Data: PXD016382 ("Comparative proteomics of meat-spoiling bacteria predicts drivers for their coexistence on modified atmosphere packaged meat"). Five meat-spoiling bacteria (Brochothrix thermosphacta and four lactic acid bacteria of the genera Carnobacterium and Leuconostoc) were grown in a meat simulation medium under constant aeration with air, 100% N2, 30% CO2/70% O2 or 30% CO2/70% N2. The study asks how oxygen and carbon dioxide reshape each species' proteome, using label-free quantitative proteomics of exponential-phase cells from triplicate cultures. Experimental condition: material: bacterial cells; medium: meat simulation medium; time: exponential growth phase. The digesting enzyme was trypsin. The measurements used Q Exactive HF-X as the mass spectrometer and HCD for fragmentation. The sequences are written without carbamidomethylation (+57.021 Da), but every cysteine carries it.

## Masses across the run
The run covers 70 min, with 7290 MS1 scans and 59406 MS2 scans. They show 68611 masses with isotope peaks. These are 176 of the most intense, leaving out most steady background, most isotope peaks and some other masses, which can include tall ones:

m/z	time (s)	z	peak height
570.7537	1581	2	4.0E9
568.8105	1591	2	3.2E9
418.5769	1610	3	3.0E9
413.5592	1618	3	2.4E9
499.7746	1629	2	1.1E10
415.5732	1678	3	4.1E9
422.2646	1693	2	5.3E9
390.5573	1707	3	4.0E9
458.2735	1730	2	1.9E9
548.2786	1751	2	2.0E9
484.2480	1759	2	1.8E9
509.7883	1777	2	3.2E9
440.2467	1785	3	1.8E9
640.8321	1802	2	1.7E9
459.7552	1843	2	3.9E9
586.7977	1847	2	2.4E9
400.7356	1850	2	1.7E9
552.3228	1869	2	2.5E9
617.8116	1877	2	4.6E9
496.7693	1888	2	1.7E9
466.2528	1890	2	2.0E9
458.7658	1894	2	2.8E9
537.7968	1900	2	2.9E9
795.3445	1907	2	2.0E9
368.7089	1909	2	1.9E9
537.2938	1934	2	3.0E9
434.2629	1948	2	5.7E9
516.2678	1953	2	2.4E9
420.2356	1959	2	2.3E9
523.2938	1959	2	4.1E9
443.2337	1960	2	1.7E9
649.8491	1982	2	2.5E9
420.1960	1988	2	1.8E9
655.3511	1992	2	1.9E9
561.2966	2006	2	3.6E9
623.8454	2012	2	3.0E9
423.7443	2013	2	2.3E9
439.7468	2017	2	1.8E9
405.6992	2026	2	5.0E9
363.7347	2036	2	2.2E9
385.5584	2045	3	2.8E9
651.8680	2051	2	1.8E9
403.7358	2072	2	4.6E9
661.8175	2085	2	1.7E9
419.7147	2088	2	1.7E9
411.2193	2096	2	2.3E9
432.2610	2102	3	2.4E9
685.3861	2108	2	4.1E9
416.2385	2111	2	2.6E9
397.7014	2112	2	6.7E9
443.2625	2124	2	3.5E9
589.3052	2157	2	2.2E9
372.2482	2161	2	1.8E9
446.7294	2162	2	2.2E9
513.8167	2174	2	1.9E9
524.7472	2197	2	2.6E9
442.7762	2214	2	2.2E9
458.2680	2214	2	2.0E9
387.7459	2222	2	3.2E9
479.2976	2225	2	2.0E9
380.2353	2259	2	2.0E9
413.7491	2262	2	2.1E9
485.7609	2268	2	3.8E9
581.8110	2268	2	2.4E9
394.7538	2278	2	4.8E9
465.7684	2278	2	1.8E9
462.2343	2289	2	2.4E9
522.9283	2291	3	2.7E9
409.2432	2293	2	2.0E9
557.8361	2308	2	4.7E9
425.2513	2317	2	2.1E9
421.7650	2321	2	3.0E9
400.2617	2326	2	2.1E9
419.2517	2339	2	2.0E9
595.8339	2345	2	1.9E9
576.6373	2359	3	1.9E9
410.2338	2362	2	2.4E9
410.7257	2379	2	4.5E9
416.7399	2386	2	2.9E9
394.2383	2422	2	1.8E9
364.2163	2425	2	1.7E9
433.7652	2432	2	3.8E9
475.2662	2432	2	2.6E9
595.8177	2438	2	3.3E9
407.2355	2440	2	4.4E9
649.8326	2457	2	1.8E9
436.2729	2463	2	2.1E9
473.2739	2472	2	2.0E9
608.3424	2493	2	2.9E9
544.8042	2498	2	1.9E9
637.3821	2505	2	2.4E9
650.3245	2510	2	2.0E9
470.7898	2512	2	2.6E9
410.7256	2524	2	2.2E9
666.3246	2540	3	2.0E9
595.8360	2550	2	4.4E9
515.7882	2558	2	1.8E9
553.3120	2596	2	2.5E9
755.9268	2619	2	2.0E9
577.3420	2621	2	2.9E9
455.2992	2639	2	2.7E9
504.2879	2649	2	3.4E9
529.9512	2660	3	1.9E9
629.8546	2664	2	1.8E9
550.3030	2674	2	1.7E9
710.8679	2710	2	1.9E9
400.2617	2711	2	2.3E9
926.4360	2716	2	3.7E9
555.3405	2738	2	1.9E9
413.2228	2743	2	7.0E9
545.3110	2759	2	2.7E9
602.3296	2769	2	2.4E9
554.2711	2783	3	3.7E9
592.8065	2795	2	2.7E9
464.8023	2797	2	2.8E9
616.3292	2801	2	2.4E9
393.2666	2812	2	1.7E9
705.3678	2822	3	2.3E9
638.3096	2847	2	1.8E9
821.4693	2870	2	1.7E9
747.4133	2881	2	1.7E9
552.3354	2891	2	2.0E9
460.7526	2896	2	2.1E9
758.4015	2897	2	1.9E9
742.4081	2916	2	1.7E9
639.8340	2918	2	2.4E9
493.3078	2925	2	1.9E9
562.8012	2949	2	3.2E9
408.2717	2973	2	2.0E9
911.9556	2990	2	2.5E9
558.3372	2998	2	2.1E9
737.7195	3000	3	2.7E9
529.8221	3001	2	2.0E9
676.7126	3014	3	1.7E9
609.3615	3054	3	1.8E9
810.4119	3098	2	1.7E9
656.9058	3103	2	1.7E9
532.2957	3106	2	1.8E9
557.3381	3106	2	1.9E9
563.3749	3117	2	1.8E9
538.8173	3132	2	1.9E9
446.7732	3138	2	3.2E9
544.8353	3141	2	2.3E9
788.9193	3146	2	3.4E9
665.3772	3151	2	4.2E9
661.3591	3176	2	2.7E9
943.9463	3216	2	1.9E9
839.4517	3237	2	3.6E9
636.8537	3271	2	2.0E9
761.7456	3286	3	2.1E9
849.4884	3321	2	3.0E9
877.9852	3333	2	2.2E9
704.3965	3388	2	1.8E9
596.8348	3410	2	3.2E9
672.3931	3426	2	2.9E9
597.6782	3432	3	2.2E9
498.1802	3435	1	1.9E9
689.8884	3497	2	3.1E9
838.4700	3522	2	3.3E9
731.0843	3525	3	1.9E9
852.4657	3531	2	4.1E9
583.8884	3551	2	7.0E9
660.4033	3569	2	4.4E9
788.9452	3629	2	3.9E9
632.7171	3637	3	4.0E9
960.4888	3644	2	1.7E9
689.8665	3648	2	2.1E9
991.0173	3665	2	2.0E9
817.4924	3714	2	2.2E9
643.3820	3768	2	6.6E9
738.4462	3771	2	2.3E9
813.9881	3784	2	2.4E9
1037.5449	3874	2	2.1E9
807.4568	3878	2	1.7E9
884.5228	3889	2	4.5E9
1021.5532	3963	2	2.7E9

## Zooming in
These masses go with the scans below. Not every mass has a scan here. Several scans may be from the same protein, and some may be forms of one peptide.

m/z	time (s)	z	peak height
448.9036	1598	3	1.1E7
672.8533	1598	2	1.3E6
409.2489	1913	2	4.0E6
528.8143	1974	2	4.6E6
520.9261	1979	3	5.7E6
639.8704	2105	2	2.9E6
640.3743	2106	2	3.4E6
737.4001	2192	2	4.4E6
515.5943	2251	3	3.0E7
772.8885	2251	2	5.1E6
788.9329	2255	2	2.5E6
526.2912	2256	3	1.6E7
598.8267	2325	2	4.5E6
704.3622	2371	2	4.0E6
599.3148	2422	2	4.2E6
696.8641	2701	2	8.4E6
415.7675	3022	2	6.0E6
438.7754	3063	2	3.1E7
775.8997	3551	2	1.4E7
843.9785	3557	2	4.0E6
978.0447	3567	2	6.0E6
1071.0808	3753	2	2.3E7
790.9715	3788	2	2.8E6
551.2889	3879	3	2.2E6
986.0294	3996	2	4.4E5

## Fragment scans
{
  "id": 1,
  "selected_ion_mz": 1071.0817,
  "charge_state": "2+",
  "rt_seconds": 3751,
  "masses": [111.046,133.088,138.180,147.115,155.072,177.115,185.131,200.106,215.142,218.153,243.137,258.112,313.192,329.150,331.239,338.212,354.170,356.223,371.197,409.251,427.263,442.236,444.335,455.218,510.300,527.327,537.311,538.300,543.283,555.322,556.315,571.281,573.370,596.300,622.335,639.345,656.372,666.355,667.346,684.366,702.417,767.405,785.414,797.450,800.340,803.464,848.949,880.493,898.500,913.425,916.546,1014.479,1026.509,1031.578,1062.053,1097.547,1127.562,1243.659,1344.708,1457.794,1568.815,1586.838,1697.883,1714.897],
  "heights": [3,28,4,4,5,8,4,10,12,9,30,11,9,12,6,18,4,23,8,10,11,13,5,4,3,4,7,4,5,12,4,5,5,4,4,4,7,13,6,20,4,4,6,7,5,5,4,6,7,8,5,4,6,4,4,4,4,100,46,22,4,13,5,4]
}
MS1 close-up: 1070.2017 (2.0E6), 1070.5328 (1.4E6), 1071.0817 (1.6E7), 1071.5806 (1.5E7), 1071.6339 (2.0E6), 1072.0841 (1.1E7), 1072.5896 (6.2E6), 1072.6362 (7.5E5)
Fragment matches: 147.115: y1, 218.153: y2, 331.239: y3, 573.370: y5, 702.417: y6, 803.464: y7, 916.546: y8, 1031.578: y9, 1243.659: y11, 622.335: y11++, 1344.708: y12, 1457.794: y13, 1586.838: y14, 1714.897: y15, 243.137: b2, 356.223: b3, 427.263: b4, 555.322: b5, 684.366: b6, 797.450: b7, 898.500: b8, 1568.815: y14-H2O, 785.414: y14-NH3++, 1697.883: y15-NH3, 848.949: y15-H2O++, 338.212: b3-H2O, 409.251: b4-H2O, 537.311: b5-H2O, 538.300: b5-NH3, 666.355: b6-H2O, 880.493: b8-H2O, 215.142: a2, 527.327: a5, 656.372: a6, 185.131: LA internal, 200.106: AQ internal, 258.112: QE internal, 313.192: LAQ internal, 329.150: AQE internal, 371.197: QEL internal, 442.236: LAQE internal
Candidates:
  ELLAQELTPDDLTEELIAK	99%

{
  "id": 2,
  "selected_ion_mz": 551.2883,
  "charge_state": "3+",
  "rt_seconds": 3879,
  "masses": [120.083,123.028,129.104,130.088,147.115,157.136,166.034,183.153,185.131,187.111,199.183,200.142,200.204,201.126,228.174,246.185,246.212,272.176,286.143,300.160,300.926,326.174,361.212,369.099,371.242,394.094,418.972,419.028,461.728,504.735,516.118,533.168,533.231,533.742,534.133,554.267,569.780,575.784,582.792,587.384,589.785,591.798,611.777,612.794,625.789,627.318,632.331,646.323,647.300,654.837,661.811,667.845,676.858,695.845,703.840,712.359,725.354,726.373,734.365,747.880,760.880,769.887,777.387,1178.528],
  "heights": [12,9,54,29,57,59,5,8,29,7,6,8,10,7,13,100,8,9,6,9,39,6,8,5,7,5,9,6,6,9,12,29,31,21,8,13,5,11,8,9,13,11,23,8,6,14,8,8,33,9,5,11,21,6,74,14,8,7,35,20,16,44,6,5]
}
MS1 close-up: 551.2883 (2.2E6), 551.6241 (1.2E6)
Fragment matches: no ion series assigned
Candidates: no confident match

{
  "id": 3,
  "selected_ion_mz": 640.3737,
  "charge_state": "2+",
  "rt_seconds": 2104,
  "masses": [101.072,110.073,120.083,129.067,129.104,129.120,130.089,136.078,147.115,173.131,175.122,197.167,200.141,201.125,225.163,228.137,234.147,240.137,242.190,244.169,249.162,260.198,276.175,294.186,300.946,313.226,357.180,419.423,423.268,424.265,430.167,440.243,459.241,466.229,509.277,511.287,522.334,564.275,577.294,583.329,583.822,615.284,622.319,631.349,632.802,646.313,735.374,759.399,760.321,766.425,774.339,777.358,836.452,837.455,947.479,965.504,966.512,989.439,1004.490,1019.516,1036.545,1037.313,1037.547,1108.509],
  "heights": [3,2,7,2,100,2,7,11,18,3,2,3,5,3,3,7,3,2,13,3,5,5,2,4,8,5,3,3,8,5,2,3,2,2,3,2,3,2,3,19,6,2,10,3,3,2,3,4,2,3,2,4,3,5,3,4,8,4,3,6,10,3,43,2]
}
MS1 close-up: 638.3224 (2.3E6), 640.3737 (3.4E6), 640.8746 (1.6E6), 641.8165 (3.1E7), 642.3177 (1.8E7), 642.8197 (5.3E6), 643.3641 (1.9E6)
Fragment matches: 147.115: y1, 260.198: y2, 423.268: y3, 522.334: y4, 836.452: y7, 965.504: y8, 1036.545: y9, 242.190: b2, 313.226: b3, 129.104: y1-H2O, 130.089: y1-NH3, 947.479: y8-H2O, 1019.516: y9-NH3, 225.163: b2-NH3, 424.265: b4-H2O, 837.455: b8-H2O, 136.078: Y immonium, 966.512: y8 iso1, 1037.547: y9 iso1
Candidates:
  LKAEANEVYLK as its M+2 isotope	99%

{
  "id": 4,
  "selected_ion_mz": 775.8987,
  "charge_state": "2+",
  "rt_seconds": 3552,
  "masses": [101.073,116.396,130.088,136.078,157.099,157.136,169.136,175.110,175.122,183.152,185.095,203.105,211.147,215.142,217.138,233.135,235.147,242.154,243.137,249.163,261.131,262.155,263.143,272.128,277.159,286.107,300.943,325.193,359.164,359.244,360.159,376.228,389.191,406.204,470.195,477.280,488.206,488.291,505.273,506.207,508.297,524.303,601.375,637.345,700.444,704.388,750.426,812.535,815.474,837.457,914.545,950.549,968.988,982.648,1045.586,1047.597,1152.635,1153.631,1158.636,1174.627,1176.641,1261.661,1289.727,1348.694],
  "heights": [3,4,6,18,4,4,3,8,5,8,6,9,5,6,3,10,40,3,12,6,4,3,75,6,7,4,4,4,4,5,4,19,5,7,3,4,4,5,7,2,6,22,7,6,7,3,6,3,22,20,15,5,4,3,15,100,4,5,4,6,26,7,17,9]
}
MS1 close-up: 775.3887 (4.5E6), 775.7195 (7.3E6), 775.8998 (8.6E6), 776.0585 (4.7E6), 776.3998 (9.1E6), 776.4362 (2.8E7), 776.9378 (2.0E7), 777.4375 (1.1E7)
Fragment matches: 175.122: y1, 359.244: y3, 488.291: y4, 601.375: y5, 700.444: y6, 815.474: y7, 914.545: y8, 1045.586: y9, 1174.627: y10, 1261.661: y11, 1348.694: y12, 203.105: b2, 185.095: b2-H2O, 272.128: b3-H2O, 359.164: b4-H2O, 488.206: b5-H2O, 175.110: a2
Candidates:
  TTSSEMVDVLEAIR	99%
Likely also present: VYIEPISLEFVSR/2 at m/z 776.44, with 262.155: y2, 263.143: b2, 376.228: b3, 505.273: b4, 508.297: y4, 750.426: y6, 837.457: y7, 950.549: y8, 1047.597: y9, 1176.641: y10, 1289.727: y11

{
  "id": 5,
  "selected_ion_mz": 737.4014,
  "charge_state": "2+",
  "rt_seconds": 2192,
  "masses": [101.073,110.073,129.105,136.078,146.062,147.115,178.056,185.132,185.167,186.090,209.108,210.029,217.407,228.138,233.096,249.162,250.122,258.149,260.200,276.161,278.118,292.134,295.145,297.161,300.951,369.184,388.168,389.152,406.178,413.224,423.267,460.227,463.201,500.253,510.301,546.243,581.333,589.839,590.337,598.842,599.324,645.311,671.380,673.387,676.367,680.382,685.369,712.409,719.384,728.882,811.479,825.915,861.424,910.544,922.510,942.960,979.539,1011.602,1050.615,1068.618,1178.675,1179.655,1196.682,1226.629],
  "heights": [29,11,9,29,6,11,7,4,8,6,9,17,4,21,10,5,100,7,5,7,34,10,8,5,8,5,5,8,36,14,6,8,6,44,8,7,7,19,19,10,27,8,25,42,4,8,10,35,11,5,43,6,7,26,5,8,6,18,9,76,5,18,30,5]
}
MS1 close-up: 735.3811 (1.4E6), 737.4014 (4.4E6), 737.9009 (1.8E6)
Fragment matches: 147.115: y1, 276.161: y2, 413.224: y3, 500.253: y4, 599.324: y5, 712.409: y6, 811.479: y7, 910.544: y8, 1011.602: y9, 1068.618: y10, 1196.682: y11, 598.842: y11++, 680.382: y12++, 278.118: b2, 406.178: b3, 463.201: b4, 129.105: y1-H2O, 258.149: y2-H2O, 1050.615: y10-H2O, 1178.675: y11-H2O, 1179.655: y11-NH3, 589.839: y11-H2O++, 388.168: b3-H2O, 389.152: b3-NH3, 546.243: b5-H2O, 645.311: b6-H2O, 250.122: a2, 728.882: prec-NH3++, 186.090: QG internal, 292.134: YQ internal, 101.073: Q immonium, 110.073: H immonium, 136.078: Y immonium, 590.337: y11-H2O++ iso1
Candidates:
  NYQGTVVLVSHEK	99%

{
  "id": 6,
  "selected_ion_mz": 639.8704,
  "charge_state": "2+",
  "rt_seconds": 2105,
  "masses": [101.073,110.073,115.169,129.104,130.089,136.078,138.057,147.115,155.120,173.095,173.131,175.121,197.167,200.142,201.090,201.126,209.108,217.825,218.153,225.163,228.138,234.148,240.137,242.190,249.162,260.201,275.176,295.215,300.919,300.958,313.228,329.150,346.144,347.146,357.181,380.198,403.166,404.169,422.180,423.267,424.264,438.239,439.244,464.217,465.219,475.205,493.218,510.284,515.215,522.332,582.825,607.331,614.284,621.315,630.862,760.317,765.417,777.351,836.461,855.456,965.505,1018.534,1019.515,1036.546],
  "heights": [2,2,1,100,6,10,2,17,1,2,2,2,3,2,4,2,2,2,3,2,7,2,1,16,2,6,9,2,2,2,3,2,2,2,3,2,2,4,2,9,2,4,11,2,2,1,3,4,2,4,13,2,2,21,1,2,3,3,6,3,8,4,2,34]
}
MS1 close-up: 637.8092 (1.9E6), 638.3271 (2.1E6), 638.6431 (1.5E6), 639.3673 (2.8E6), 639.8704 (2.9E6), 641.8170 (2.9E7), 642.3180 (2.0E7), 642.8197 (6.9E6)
Fragment matches: 147.115: y1, 260.201: y2, 423.267: y3, 522.332: y4, 765.417: y6, 836.461: y7, 965.505: y8, 1036.546: y9, 582.825: y10++, 242.190: b2, 313.228: b3, 1018.534: b9, 129.104: y1-H2O, 130.089: y1-NH3, 1019.515: y9-NH3, 225.163: b2-NH3, 295.215: b3-H2O, 424.264: b4-H2O, 136.078: Y immonium
Candidates:
  LKAEANEVYLK as its M+1 isotope	99%

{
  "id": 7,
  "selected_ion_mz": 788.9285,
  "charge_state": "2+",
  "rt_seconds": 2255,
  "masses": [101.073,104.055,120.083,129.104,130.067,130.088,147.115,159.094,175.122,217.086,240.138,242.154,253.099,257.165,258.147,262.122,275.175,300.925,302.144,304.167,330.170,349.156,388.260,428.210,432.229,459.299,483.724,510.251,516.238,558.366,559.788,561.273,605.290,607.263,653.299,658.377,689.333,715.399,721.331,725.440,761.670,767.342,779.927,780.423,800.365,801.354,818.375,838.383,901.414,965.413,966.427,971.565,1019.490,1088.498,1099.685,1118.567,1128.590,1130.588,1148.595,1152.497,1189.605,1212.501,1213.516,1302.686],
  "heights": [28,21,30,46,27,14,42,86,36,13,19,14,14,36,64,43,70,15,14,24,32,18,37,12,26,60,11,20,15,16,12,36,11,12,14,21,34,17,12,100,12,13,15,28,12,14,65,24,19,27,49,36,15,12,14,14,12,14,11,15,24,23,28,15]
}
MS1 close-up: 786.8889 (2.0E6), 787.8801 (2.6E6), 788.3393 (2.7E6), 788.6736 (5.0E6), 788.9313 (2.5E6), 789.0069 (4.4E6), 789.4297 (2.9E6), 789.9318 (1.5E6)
Fragment matches: 147.115: y1, 275.175: y2, 388.260: y3, 459.299: y4, 558.366: y5, 971.565: y9, 658.377: y12++, 715.399: y13++, 262.122: b2, 349.156: b3, 721.331: b6, 1019.490: b9, 510.251: b9++, 1118.567: b10, 559.788: b10++, 1189.605: b11, 1302.686: b12, 129.104: y1-H2O, 130.088: y1-NH3, 257.165: y2-H2O, 258.147: y2-NH3, 779.927: prec-H2O++, 780.423: prec-NH3++, 101.073: Q immonium, 120.083: F immonium
Candidates:
  FNSEKDANLVAIQK	99%
Likely also present: IGETHDGGAQMDWM(+15.99)EQEQER/3 at m/z 788.34, with 175.122: y1, 304.167: y2, 432.229: y3, 561.273: y4, 653.299: b6, 689.333: y5, 767.342: b8, 818.375: y6, 838.383: b9, 965.413: y7

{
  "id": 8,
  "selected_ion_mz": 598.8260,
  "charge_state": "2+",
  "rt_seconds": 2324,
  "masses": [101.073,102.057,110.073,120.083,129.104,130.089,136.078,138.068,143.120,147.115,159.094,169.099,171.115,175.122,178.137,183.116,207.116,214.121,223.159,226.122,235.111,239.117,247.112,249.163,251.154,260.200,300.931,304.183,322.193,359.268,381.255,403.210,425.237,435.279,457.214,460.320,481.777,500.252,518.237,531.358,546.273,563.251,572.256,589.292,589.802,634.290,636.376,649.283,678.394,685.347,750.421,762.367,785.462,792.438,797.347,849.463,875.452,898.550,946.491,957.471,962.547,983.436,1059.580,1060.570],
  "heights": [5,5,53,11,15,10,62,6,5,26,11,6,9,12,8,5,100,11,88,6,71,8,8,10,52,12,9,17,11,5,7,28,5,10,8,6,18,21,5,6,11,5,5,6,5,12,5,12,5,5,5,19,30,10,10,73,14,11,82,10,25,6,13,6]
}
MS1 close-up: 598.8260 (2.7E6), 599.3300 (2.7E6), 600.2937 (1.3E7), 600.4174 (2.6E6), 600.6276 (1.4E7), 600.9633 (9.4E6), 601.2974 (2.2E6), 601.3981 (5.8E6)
Fragment matches: 175.122: y1, 403.210: y4, 518.237: y5, 649.283: y6, 762.367: y7, 875.452: y8, 946.491: y9, 1059.580: y10, 251.154: b2, 322.193: b3, 435.279: b4, 304.183: b3-H2O, 223.159: a2, 110.073: H immonium
Candidates:
  HIAIIMDGNGR	90%

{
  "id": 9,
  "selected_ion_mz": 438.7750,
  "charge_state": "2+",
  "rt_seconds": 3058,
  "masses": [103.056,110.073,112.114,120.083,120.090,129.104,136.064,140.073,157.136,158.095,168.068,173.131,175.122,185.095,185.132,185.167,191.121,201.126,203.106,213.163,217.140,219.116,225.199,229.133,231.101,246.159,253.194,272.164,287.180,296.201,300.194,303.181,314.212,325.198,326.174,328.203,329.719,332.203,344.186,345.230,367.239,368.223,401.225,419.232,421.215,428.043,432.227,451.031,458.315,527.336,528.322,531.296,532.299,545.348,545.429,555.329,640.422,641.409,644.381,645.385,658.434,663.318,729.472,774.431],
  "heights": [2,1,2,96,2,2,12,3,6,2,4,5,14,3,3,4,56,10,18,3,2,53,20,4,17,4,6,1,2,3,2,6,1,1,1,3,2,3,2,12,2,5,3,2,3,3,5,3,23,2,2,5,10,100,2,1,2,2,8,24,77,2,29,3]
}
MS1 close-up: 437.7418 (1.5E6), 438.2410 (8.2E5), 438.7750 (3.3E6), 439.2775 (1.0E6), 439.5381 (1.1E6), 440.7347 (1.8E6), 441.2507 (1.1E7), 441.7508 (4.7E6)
Fragment matches: 175.122: y1, 246.159: y2, 345.230: y3, 458.315: y4, 545.348: y5, 658.434: y6, 329.719: y6++, 729.472: y7, 219.116: b2, 332.203: b3, 419.232: b4, 158.095: y1-NH3, 229.133: y2-NH3, 328.203: y3-NH3, 527.336: y5-H2O, 528.322: y5-NH3, 640.422: y6-H2O, 641.409: y6-NH3, 401.225: b4-H2O, 191.121: a2, 157.136: AI-CO internal, 173.131: IS-CO internal, 185.132: AI internal, 185.167: LV-CO internal, 201.126: IS internal, 213.163: LV internal, 272.164: AIS internal, 296.201: ISL-H2O internal, 300.194: SLV internal, 314.212: ISL internal, 120.083: F immonium
Candidates:
  FAISLVAR	99%

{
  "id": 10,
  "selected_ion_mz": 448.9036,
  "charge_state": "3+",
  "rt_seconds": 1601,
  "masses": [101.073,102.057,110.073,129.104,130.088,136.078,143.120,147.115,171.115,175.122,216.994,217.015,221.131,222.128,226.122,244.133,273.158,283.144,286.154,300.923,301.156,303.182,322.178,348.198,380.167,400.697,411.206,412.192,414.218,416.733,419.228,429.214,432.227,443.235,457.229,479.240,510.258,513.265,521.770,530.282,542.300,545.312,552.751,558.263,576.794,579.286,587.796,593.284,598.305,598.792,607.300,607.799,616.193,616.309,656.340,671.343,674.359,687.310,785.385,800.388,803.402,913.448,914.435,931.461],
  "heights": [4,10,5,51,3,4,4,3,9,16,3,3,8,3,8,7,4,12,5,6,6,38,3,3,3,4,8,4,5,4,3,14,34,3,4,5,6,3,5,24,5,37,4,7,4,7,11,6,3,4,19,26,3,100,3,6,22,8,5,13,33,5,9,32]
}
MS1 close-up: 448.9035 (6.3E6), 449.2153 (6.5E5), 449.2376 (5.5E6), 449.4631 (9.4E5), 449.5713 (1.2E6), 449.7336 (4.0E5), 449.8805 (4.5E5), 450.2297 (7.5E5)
Fragment matches: 175.122: y1, 303.182: y2, 432.227: y3, 545.312: y4, 273.158: y4++, 674.359: y5, 803.402: y6, 931.461: y7, 530.282: y8++, 587.796: y9++, 616.309: y10++, 411.206: y10+++, 171.115: b2, 542.300: b5, 671.343: b6, 800.388: b7, 400.697: b7++, 286.154: y2-NH3, 414.218: y3-H2O, 656.340: y5-H2O, 785.385: y6-H2O, 913.448: y7-H2O, 914.435: y7-NH3, 457.229: y7-H2O++, 521.770: y8-NH3++, 579.286: y9-NH3++, 607.300: y10-H2O++, 607.799: y10-NH3++, 576.794: b10-H2O++, 143.120: a2, 244.133: DK internal, 301.156: GDK internal, 429.214: GDKQ internal, 101.073: Q immonium, 102.057: E immonium
Candidates:
  IGDKQEELEQR	99%

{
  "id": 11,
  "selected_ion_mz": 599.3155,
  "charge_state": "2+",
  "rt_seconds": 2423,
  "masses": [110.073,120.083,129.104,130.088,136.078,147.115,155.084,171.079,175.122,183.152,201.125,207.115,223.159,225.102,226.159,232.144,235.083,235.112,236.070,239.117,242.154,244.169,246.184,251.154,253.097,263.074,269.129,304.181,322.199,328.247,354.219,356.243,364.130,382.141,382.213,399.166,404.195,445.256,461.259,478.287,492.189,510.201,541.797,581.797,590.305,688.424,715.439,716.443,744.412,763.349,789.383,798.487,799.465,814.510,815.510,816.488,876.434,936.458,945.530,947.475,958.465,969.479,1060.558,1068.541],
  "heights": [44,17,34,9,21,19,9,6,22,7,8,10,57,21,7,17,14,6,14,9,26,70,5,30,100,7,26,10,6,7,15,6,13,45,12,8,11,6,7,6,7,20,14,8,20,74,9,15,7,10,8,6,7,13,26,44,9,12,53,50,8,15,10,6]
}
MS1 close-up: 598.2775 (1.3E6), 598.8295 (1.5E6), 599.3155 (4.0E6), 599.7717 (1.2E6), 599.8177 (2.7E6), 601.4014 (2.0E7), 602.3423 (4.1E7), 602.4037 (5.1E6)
Compared with scan 8, this peptide measures about 0.98 Da heavier. Recurring here: scan 8's b2 and y1. Shifted by that mass: scan 8's y4 to 404.195, y7 to 763.349, y8 to 876.434, y9 to 947.475, y10 to 1060.558.
Fragment matches: 175.122: y1, 232.144: y2, 404.195: y4, 763.349: y7, 876.434: y8, 947.475: y9, 1060.558: y10, 251.154: b2, 304.181: b3-H2O, 223.159: a2, 590.305: prec-H2O++, 110.073: H immonium
Candidates:
  HIAIIMDGN(+0.98)GR	95%

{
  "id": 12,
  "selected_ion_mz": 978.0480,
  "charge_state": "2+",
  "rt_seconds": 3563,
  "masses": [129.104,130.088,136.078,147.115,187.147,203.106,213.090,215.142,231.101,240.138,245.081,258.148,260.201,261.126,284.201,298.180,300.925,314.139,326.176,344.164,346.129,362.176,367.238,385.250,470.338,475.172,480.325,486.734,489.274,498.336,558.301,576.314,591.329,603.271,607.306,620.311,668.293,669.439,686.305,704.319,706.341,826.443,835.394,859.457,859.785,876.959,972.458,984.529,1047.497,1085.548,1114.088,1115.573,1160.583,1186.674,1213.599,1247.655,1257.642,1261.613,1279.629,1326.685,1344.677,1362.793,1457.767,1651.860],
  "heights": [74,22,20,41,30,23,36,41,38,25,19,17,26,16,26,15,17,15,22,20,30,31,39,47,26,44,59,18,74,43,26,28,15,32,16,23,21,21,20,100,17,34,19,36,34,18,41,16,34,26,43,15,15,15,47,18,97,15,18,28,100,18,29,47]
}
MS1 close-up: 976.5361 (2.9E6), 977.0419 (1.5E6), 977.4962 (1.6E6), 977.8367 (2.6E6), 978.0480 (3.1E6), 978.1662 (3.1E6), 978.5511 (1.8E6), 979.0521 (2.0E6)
Fragment matches: 147.115: y1, 489.274: y5, 620.311: y6, 1047.497: y11, 1160.583: y12, 1257.642: y13, 1344.677: y14, 1457.767: y15, 215.142: b2, 385.250: b4, 498.336: b5, 129.104: y1-H2O, 130.088: y1-NH3, 486.734: y10-H2O++, 367.238: b4-H2O, 480.325: b5-H2O, 187.147: a2, 470.338: a5, 284.201: ILG internal, 298.180: ISP internal
Candidates:
  TILGLISPLGGNAQMPTSGK	99%
Likely also present: TEDEKTPYTITPDILGALHEDEAMLK/3 at m/z 977.50, with 231.101: b2, 260.201: y2, 346.129: b3, 475.172: b4, 591.329: y5, 603.271: b5, 704.319: b6, 835.394: y7, 972.458: y8, 1085.548: y9, 1213.599: y11, 1279.629: b11, 1326.685: y12, 1651.860: y15

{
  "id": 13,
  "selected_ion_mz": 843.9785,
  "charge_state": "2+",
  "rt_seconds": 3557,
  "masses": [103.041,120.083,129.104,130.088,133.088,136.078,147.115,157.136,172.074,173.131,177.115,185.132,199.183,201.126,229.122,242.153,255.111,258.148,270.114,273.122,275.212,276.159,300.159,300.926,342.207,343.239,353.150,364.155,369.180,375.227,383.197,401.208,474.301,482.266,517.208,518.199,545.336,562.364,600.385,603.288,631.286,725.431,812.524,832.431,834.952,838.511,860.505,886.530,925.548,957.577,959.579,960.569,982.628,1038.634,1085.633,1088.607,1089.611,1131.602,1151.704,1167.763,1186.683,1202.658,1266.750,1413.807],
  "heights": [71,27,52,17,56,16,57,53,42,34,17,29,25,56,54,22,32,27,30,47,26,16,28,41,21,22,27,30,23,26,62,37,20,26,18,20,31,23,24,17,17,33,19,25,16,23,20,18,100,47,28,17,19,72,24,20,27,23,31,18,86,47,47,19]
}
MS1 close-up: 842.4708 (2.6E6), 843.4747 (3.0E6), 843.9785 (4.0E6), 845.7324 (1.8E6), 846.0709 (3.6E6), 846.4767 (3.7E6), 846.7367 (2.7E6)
Fragment matches: 147.115: y1, 275.212: y2, 562.364: y5, 725.431: y6, 838.511: y7, 925.548: y8, 1038.634: y9, 1266.750: y11, 1413.807: y12, 172.074: b2, 273.122: b3, 129.104: y1-H2O, 130.088: y1-NH3, 545.336: y5-NH3, 255.111: b3-H2O, 517.208: b5-H2O, 518.199: b5-NH3, 631.286: b6-NH3, 834.952: prec-NH3++, 342.207: DLL internal, 364.155: TFD internal, 120.083: F immonium, 136.078: Y immonium
Candidates:
  GNTFDLLSLYSSLKK as its M+1 isotope	99%
Likely also present: LDATVTQADLLAVVEK/2 at m/z 843.47, with 229.122: b2, 276.159: y2, 300.159: b3, 375.227: y3, 401.208: b4, 474.301: y4, 886.530: y8, 957.577: y9, 1085.633: y10, 1186.683: y11

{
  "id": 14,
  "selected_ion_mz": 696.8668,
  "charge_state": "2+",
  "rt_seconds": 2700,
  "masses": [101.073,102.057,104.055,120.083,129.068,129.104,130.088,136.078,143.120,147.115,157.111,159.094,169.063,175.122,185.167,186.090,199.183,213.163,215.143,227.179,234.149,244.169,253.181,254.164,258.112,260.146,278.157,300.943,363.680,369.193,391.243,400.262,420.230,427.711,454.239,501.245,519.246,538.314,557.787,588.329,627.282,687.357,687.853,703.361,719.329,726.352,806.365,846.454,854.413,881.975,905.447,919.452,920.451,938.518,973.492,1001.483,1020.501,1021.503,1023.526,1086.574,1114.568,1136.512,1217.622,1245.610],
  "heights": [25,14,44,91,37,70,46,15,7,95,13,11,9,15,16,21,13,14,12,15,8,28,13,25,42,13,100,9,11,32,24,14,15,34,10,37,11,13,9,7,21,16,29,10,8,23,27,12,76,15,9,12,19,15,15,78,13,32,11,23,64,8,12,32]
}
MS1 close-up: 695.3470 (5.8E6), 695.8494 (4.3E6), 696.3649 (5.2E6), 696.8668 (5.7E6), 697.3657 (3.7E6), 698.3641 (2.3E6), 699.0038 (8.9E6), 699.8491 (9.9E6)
Fragment matches: 147.115: y1, 278.157: y2, 391.243: y3, 538.314: y4, 1023.526: y8, 254.164: b2, 369.193: b3, 627.282: b5, 726.352: b6, 363.680: b6++, 854.413: b7, 427.711: b7++, 1001.483: b8, 501.245: b8++, 1114.568: b9, 557.787: b9++, 1245.610: b10, 129.104: y1-H2O, 130.088: y1-NH3, 260.146: y2-H2O, 973.492: a8, 1086.574: a9, 1217.622: a10, 687.357: prec-H2O++, 687.853: prec-NH3++, 101.073: Q immonium, 102.057: E immonium, 104.055: M immonium, 120.083: F immonium
Candidates:
  RPDEEVQFLMK as its M+1 isotope	99%

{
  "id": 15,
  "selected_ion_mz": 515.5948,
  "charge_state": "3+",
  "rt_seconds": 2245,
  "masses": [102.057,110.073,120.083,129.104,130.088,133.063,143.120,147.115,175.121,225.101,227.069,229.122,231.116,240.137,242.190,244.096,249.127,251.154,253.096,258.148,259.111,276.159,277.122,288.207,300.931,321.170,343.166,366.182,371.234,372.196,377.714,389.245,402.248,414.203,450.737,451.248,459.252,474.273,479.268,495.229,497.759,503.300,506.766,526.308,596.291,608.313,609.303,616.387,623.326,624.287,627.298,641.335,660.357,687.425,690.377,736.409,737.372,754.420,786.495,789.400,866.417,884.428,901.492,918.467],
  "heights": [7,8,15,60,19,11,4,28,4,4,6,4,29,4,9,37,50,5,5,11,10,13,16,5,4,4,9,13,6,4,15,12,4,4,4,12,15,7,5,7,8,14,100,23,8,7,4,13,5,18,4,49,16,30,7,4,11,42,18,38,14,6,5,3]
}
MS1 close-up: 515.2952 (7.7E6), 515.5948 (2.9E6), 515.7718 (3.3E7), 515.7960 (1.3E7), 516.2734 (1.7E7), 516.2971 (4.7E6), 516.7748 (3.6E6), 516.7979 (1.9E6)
Fragment matches: 147.115: y1, 276.159: y2, 690.377: y6, 918.467: y8, 258.148: b3, 627.298: b6, 129.104: y1-H2O, 130.088: y1-NH3, 450.737: y8-H2O++, 240.137: b3-H2O, 143.120: a2, 102.057: E immonium, 110.073: H immonium
Candidates:
  VASHMTPMTDVVEK	90%
Likely also present: DQVAITAGVR/2 at m/z 515.29, with 175.121: y1, 244.096: b2, 343.166: b3, 402.248: y4, 414.203: b4, 503.300: y5, 616.387: y6, 687.425: y7, 786.495: y8

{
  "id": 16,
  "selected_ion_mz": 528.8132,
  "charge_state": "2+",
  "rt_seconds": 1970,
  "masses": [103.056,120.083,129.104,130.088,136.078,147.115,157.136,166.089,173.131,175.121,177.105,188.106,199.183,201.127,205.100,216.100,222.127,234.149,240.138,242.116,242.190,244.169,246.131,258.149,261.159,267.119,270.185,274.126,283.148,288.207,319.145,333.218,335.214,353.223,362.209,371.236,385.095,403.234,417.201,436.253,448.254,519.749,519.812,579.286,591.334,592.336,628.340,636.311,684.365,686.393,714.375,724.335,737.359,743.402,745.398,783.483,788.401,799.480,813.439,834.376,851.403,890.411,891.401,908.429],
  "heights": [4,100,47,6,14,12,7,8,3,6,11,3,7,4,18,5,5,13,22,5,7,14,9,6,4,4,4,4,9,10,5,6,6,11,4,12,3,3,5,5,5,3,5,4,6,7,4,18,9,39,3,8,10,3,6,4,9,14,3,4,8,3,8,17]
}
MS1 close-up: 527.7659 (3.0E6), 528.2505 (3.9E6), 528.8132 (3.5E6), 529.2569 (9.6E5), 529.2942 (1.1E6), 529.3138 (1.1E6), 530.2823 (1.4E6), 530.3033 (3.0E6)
Fragment matches: 147.115: y1, 261.159: y2, 362.209: y3, 686.393: y6, 799.480: y7, 258.149: b2, 371.236: b3, 129.104: y1-H2O, 130.088: y1-NH3, 240.138: b2-H2O, 353.223: b3-H2O, 519.812: prec-H2O++
Candidates:
  EKLPNLTNK	98%
Likely also present: FGNTGMDVSK/2 at m/z 528.25, with 205.100: b2, 234.149: y2, 319.145: b3, 333.218: y3, 579.286: y5, 636.311: y6, 737.359: y7, 851.403: y8, 908.429: y9

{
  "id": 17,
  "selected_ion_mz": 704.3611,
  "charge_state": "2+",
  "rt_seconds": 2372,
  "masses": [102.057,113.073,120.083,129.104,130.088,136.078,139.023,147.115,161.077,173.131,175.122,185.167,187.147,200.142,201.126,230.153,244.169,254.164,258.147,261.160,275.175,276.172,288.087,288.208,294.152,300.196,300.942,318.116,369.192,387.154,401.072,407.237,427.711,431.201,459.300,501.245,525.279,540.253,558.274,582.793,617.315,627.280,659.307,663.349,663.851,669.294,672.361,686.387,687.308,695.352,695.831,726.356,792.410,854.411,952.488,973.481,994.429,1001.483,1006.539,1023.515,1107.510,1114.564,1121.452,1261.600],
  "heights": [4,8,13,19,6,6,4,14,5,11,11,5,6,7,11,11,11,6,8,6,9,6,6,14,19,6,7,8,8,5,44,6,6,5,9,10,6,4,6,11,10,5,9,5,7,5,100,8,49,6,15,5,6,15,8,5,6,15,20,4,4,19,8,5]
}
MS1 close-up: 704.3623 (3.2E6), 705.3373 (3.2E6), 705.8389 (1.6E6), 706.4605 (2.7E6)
Fragment matches: 147.115: y1, 294.152: y2, 407.237: y3, 254.164: b2, 369.192: b3, 627.280: b5, 726.356: b6, 854.411: b7, 427.711: b7++, 1001.483: b8, 501.245: b8++, 1114.564: b9, 1261.600: b10, 129.104: y1-H2O, 130.088: y1-NH3, 230.153: y2-CH4SO, 973.481: a8, 672.361: prec-CH4SO++, 695.352: prec-H2O++, 102.057: E immonium, 120.083: F immonium
Candidates:
  RPDEEVQFLM(+15.99)K	99%

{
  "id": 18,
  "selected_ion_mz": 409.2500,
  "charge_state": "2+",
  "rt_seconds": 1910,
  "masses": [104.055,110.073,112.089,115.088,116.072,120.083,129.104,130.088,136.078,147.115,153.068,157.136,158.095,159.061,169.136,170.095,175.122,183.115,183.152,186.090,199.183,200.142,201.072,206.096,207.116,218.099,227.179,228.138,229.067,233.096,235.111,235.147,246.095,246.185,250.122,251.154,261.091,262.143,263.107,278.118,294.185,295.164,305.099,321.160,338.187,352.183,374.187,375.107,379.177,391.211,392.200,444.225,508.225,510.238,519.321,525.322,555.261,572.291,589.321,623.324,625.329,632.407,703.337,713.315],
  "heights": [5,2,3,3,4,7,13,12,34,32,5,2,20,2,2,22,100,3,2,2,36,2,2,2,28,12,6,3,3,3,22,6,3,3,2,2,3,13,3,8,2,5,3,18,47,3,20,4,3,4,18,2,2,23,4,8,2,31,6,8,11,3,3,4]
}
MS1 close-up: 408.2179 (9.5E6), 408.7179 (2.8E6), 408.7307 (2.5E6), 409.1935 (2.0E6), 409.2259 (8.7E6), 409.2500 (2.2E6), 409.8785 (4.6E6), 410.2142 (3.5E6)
Fragment matches: 147.115: y1, 246.185: y2, 519.321: y5, 632.407: y6, 186.090: b2, 129.104: y1-H2O, 130.088: y1-NH3, 158.095: a2
Candidates:
  NALTTAVK	90%

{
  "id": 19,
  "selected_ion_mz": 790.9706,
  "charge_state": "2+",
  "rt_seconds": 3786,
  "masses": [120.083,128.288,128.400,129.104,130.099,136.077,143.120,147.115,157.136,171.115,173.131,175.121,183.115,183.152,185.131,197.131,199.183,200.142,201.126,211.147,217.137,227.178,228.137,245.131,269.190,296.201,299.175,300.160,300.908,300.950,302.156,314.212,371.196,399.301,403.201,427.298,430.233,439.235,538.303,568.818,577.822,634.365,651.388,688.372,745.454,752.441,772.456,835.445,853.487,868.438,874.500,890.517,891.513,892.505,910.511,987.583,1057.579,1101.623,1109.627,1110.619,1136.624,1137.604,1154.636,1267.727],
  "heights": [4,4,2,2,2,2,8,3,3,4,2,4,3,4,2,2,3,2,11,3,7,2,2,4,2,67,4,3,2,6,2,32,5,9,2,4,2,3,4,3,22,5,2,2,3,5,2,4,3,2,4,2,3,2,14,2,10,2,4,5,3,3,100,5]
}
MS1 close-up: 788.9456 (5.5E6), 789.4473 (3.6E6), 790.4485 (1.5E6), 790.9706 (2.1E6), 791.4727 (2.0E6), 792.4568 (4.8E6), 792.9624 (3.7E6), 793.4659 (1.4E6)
Fragment matches: 175.121: y1, 439.235: y3, 538.303: y4, 651.388: y5, 752.441: y6, 853.487: y7, 910.511: y8, 1057.579: y9, 1154.636: y10, 577.822: y10++, 1267.727: y11, 634.365: y11++, 201.126: b2, 314.212: b3, 427.298: b4, 892.505: y8-H2O, 1136.624: y10-H2O, 1137.604: y10-NH3, 568.818: y10-H2O++, 183.115: b2-H2O, 296.201: b3-H2O, 173.131: a2, 399.301: a4, 183.152: LP-CO internal, 199.183: LL-CO internal, 211.147: LP internal, 217.137: PF-CO internal, 227.178: LL internal, 245.131: PF internal, 302.156: PFG internal, 403.201: PFGT internal, 120.083: F immonium, 136.077: Y immonium
Candidates:
  LSLLPFGTTIVTYR	99%

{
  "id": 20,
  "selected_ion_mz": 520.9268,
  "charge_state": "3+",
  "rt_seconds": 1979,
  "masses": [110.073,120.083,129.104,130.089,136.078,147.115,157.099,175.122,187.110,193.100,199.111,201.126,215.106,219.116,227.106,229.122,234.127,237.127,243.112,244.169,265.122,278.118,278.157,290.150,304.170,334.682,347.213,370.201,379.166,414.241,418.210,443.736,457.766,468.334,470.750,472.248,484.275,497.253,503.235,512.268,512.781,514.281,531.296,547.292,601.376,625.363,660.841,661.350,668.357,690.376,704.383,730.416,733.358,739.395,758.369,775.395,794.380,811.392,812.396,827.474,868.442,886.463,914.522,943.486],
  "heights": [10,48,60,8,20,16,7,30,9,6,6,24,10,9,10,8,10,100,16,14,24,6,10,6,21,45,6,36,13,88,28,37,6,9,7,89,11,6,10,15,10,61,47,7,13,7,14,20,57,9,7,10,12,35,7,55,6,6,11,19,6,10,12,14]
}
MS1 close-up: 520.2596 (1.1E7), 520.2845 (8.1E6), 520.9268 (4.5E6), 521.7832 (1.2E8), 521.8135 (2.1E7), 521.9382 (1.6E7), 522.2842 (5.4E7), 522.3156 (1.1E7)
Fragment matches: 147.115: y1, 690.376: y6, 130.089: y1-NH3, 110.073: H immonium
Candidates:
  VASHMTPM(+15.99)TDVVEK	45%
  VASHM(+15.99)TPMTDVVEK	15%
Positional isomers that this scan does not fully resolve.

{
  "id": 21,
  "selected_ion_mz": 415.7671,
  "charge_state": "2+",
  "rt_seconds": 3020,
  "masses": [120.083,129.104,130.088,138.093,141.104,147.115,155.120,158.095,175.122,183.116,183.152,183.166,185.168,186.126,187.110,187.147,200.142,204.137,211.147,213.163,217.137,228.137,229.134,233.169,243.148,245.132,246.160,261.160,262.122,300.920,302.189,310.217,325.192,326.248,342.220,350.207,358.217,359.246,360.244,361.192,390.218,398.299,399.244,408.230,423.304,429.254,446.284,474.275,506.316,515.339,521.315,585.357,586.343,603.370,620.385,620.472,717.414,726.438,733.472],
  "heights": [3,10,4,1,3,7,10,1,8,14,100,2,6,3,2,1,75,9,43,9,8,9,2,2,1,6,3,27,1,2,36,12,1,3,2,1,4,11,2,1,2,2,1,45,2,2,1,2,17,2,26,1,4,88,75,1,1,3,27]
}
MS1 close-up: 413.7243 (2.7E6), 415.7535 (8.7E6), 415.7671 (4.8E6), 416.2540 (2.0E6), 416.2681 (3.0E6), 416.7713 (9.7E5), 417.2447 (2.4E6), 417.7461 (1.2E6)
Fragment matches: no ion series assigned
Candidates: none found

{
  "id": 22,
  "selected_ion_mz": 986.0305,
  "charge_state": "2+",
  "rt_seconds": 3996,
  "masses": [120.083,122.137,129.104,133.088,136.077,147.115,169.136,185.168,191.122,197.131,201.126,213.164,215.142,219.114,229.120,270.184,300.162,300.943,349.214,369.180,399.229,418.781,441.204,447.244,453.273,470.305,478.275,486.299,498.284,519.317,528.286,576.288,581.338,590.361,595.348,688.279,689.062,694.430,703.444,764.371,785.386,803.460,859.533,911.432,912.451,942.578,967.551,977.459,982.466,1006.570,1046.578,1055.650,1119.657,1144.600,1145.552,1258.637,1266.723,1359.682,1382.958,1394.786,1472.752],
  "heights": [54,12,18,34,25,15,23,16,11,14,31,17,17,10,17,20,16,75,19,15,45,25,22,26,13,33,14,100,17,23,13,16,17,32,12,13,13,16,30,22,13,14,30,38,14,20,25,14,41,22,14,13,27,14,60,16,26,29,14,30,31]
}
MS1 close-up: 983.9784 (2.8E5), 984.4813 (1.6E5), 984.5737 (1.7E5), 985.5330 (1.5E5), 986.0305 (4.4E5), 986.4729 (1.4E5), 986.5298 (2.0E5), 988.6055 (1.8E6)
Fragment matches: 147.115: y1, 447.244: y3, 576.288: y4, 764.371: y6, 911.432: y7, 982.466: y8, 1145.552: y9, 1258.637: y10, 1359.682: y11, 1472.752: y12, 270.184: b3, 399.229: b4, 498.284: b5, 1394.786: b13, 129.104: y1-H2O, 694.430: b7-H2O, 470.305: a5, 120.083: F immonium, 136.077: Y immonium
Candidates:
  LGVEVLTLYAFSTENWK as its M+1 isotope	99%

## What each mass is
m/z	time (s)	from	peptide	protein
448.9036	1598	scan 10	IGDKQEELEQR	Putative ABC transporter, ATP-binding protein (A0A2X0S8J4)
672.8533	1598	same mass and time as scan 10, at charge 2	IGDKQEELEQR	Putative ABC transporter, ATP-binding protein (A0A2X0S8J4)
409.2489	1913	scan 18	NALTTAVK	Putative ABC transporter, ATP-binding protein (A0A2X0S8J4)
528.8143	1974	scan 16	EKLPNLTNK	Putative ABC transporter, ATP-binding protein (A0A2X0S8J4)
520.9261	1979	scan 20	VASHMTPM(+15.99)TDVVEK (only a guess)	Putative D-methionine-binding lipoprotein MetQ (A0A1D2LW49), if the peptide is right
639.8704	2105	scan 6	LKAEANEVYLK as its M+1 isotope	Putative ABC transporter, ATP-binding protein (A0A2X0S8J4)
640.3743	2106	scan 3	LKAEANEVYLK as its M+2 isotope	Putative ABC transporter, ATP-binding protein (A0A2X0S8J4)
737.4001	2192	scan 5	NYQGTVVLVSHEK	Putative ABC transporter, ATP-binding protein (A0A2X0S8J4)
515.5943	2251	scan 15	VASHMTPMTDVVEK	Putative D-methionine-binding lipoprotein MetQ (A0A1D2LW49)
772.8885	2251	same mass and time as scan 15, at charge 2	VASHMTPMTDVVEK	Putative D-methionine-binding lipoprotein MetQ (A0A1D2LW49)
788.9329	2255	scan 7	FNSEKDANLVAIQK	Putative D-methionine-binding lipoprotein MetQ (A0A1D2LW49)
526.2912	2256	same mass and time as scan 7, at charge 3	FNSEKDANLVAIQK	Putative D-methionine-binding lipoprotein MetQ (A0A1D2LW49)
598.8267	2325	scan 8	HIAIIMDGNGR	Isoprenyl transferase (A0A1D2LV28)
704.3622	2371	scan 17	RPDEEVQFLM(+15.99)K	Isoprenyl transferase (A0A1D2LV28)
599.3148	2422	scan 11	HIAIIMDGN(+0.98)GR	Isoprenyl transferase (A0A1D2LV28)
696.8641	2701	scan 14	RPDEEVQFLMK as its M+1 isotope	Isoprenyl transferase (A0A1D2LV28)
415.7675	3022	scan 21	no label	-
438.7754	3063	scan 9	FAISLVAR	Putative D-methionine-binding lipoprotein MetQ (A0A1D2LW49)
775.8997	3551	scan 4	TTSSEMVDVLEAIR	Heptaprenyl diphosphate synthase (A0A1D2L037)
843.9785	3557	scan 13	GNTFDLLSLYSSLKK as its M+1 isotope	Heptaprenyl diphosphate synthase (A0A1D2L037)
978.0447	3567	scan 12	TILGLISPLGGNAQMPTSGK	Putative ABC transporter, ATP-binding protein (A0A2X0S8J4)
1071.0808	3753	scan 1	ELLAQELTPDDLTEELIAK	Isoprenyl transferase (A0A1D2LV28)
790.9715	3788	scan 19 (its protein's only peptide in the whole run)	LSLLPFGTTIVTYR	YccF family protein (A0A1D2LHJ2) (rests on one peptide)
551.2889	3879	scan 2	no label	-
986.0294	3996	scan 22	LGVEVLTLYAFSTENWK as its M+1 isotope	Isoprenyl transferase (A0A1D2LV28)

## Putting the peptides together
- Scans 1, 8, 11, 14, 17 and 22: 4 peptides of Isoprenyl transferase (CNY62_12635, A0A1D2LV28). These scans cover residues 27-37, 67-94 and 168-186 of its 255 residues.
- Scans 3, 5, 6, 10, 12, 16 and 18: 6 peptides of Putative ABC transporter, ATP-binding protein (BTBSAS_20161, A0A2X0S8J4). These scans cover residues 118-128, 245-255, 363-382, 405-413 and 472-492 of its 521 residues.
- Scans 4 and 13: 2 peptides of Heptaprenyl diphosphate synthase (CNY62_09835, A0A1D2L037). These scans cover residues 6-20 and 268-281 of its 328 residues.
- Scans 7, 9 and 15: 3 peptides of Putative D-methionine-binding lipoprotein MetQ (BTBSAS_10049, A0A1D2LW49). These scans cover residues 39-52, 98-111 and 230-237 of its 274 residues. Scan 20 may belong here too.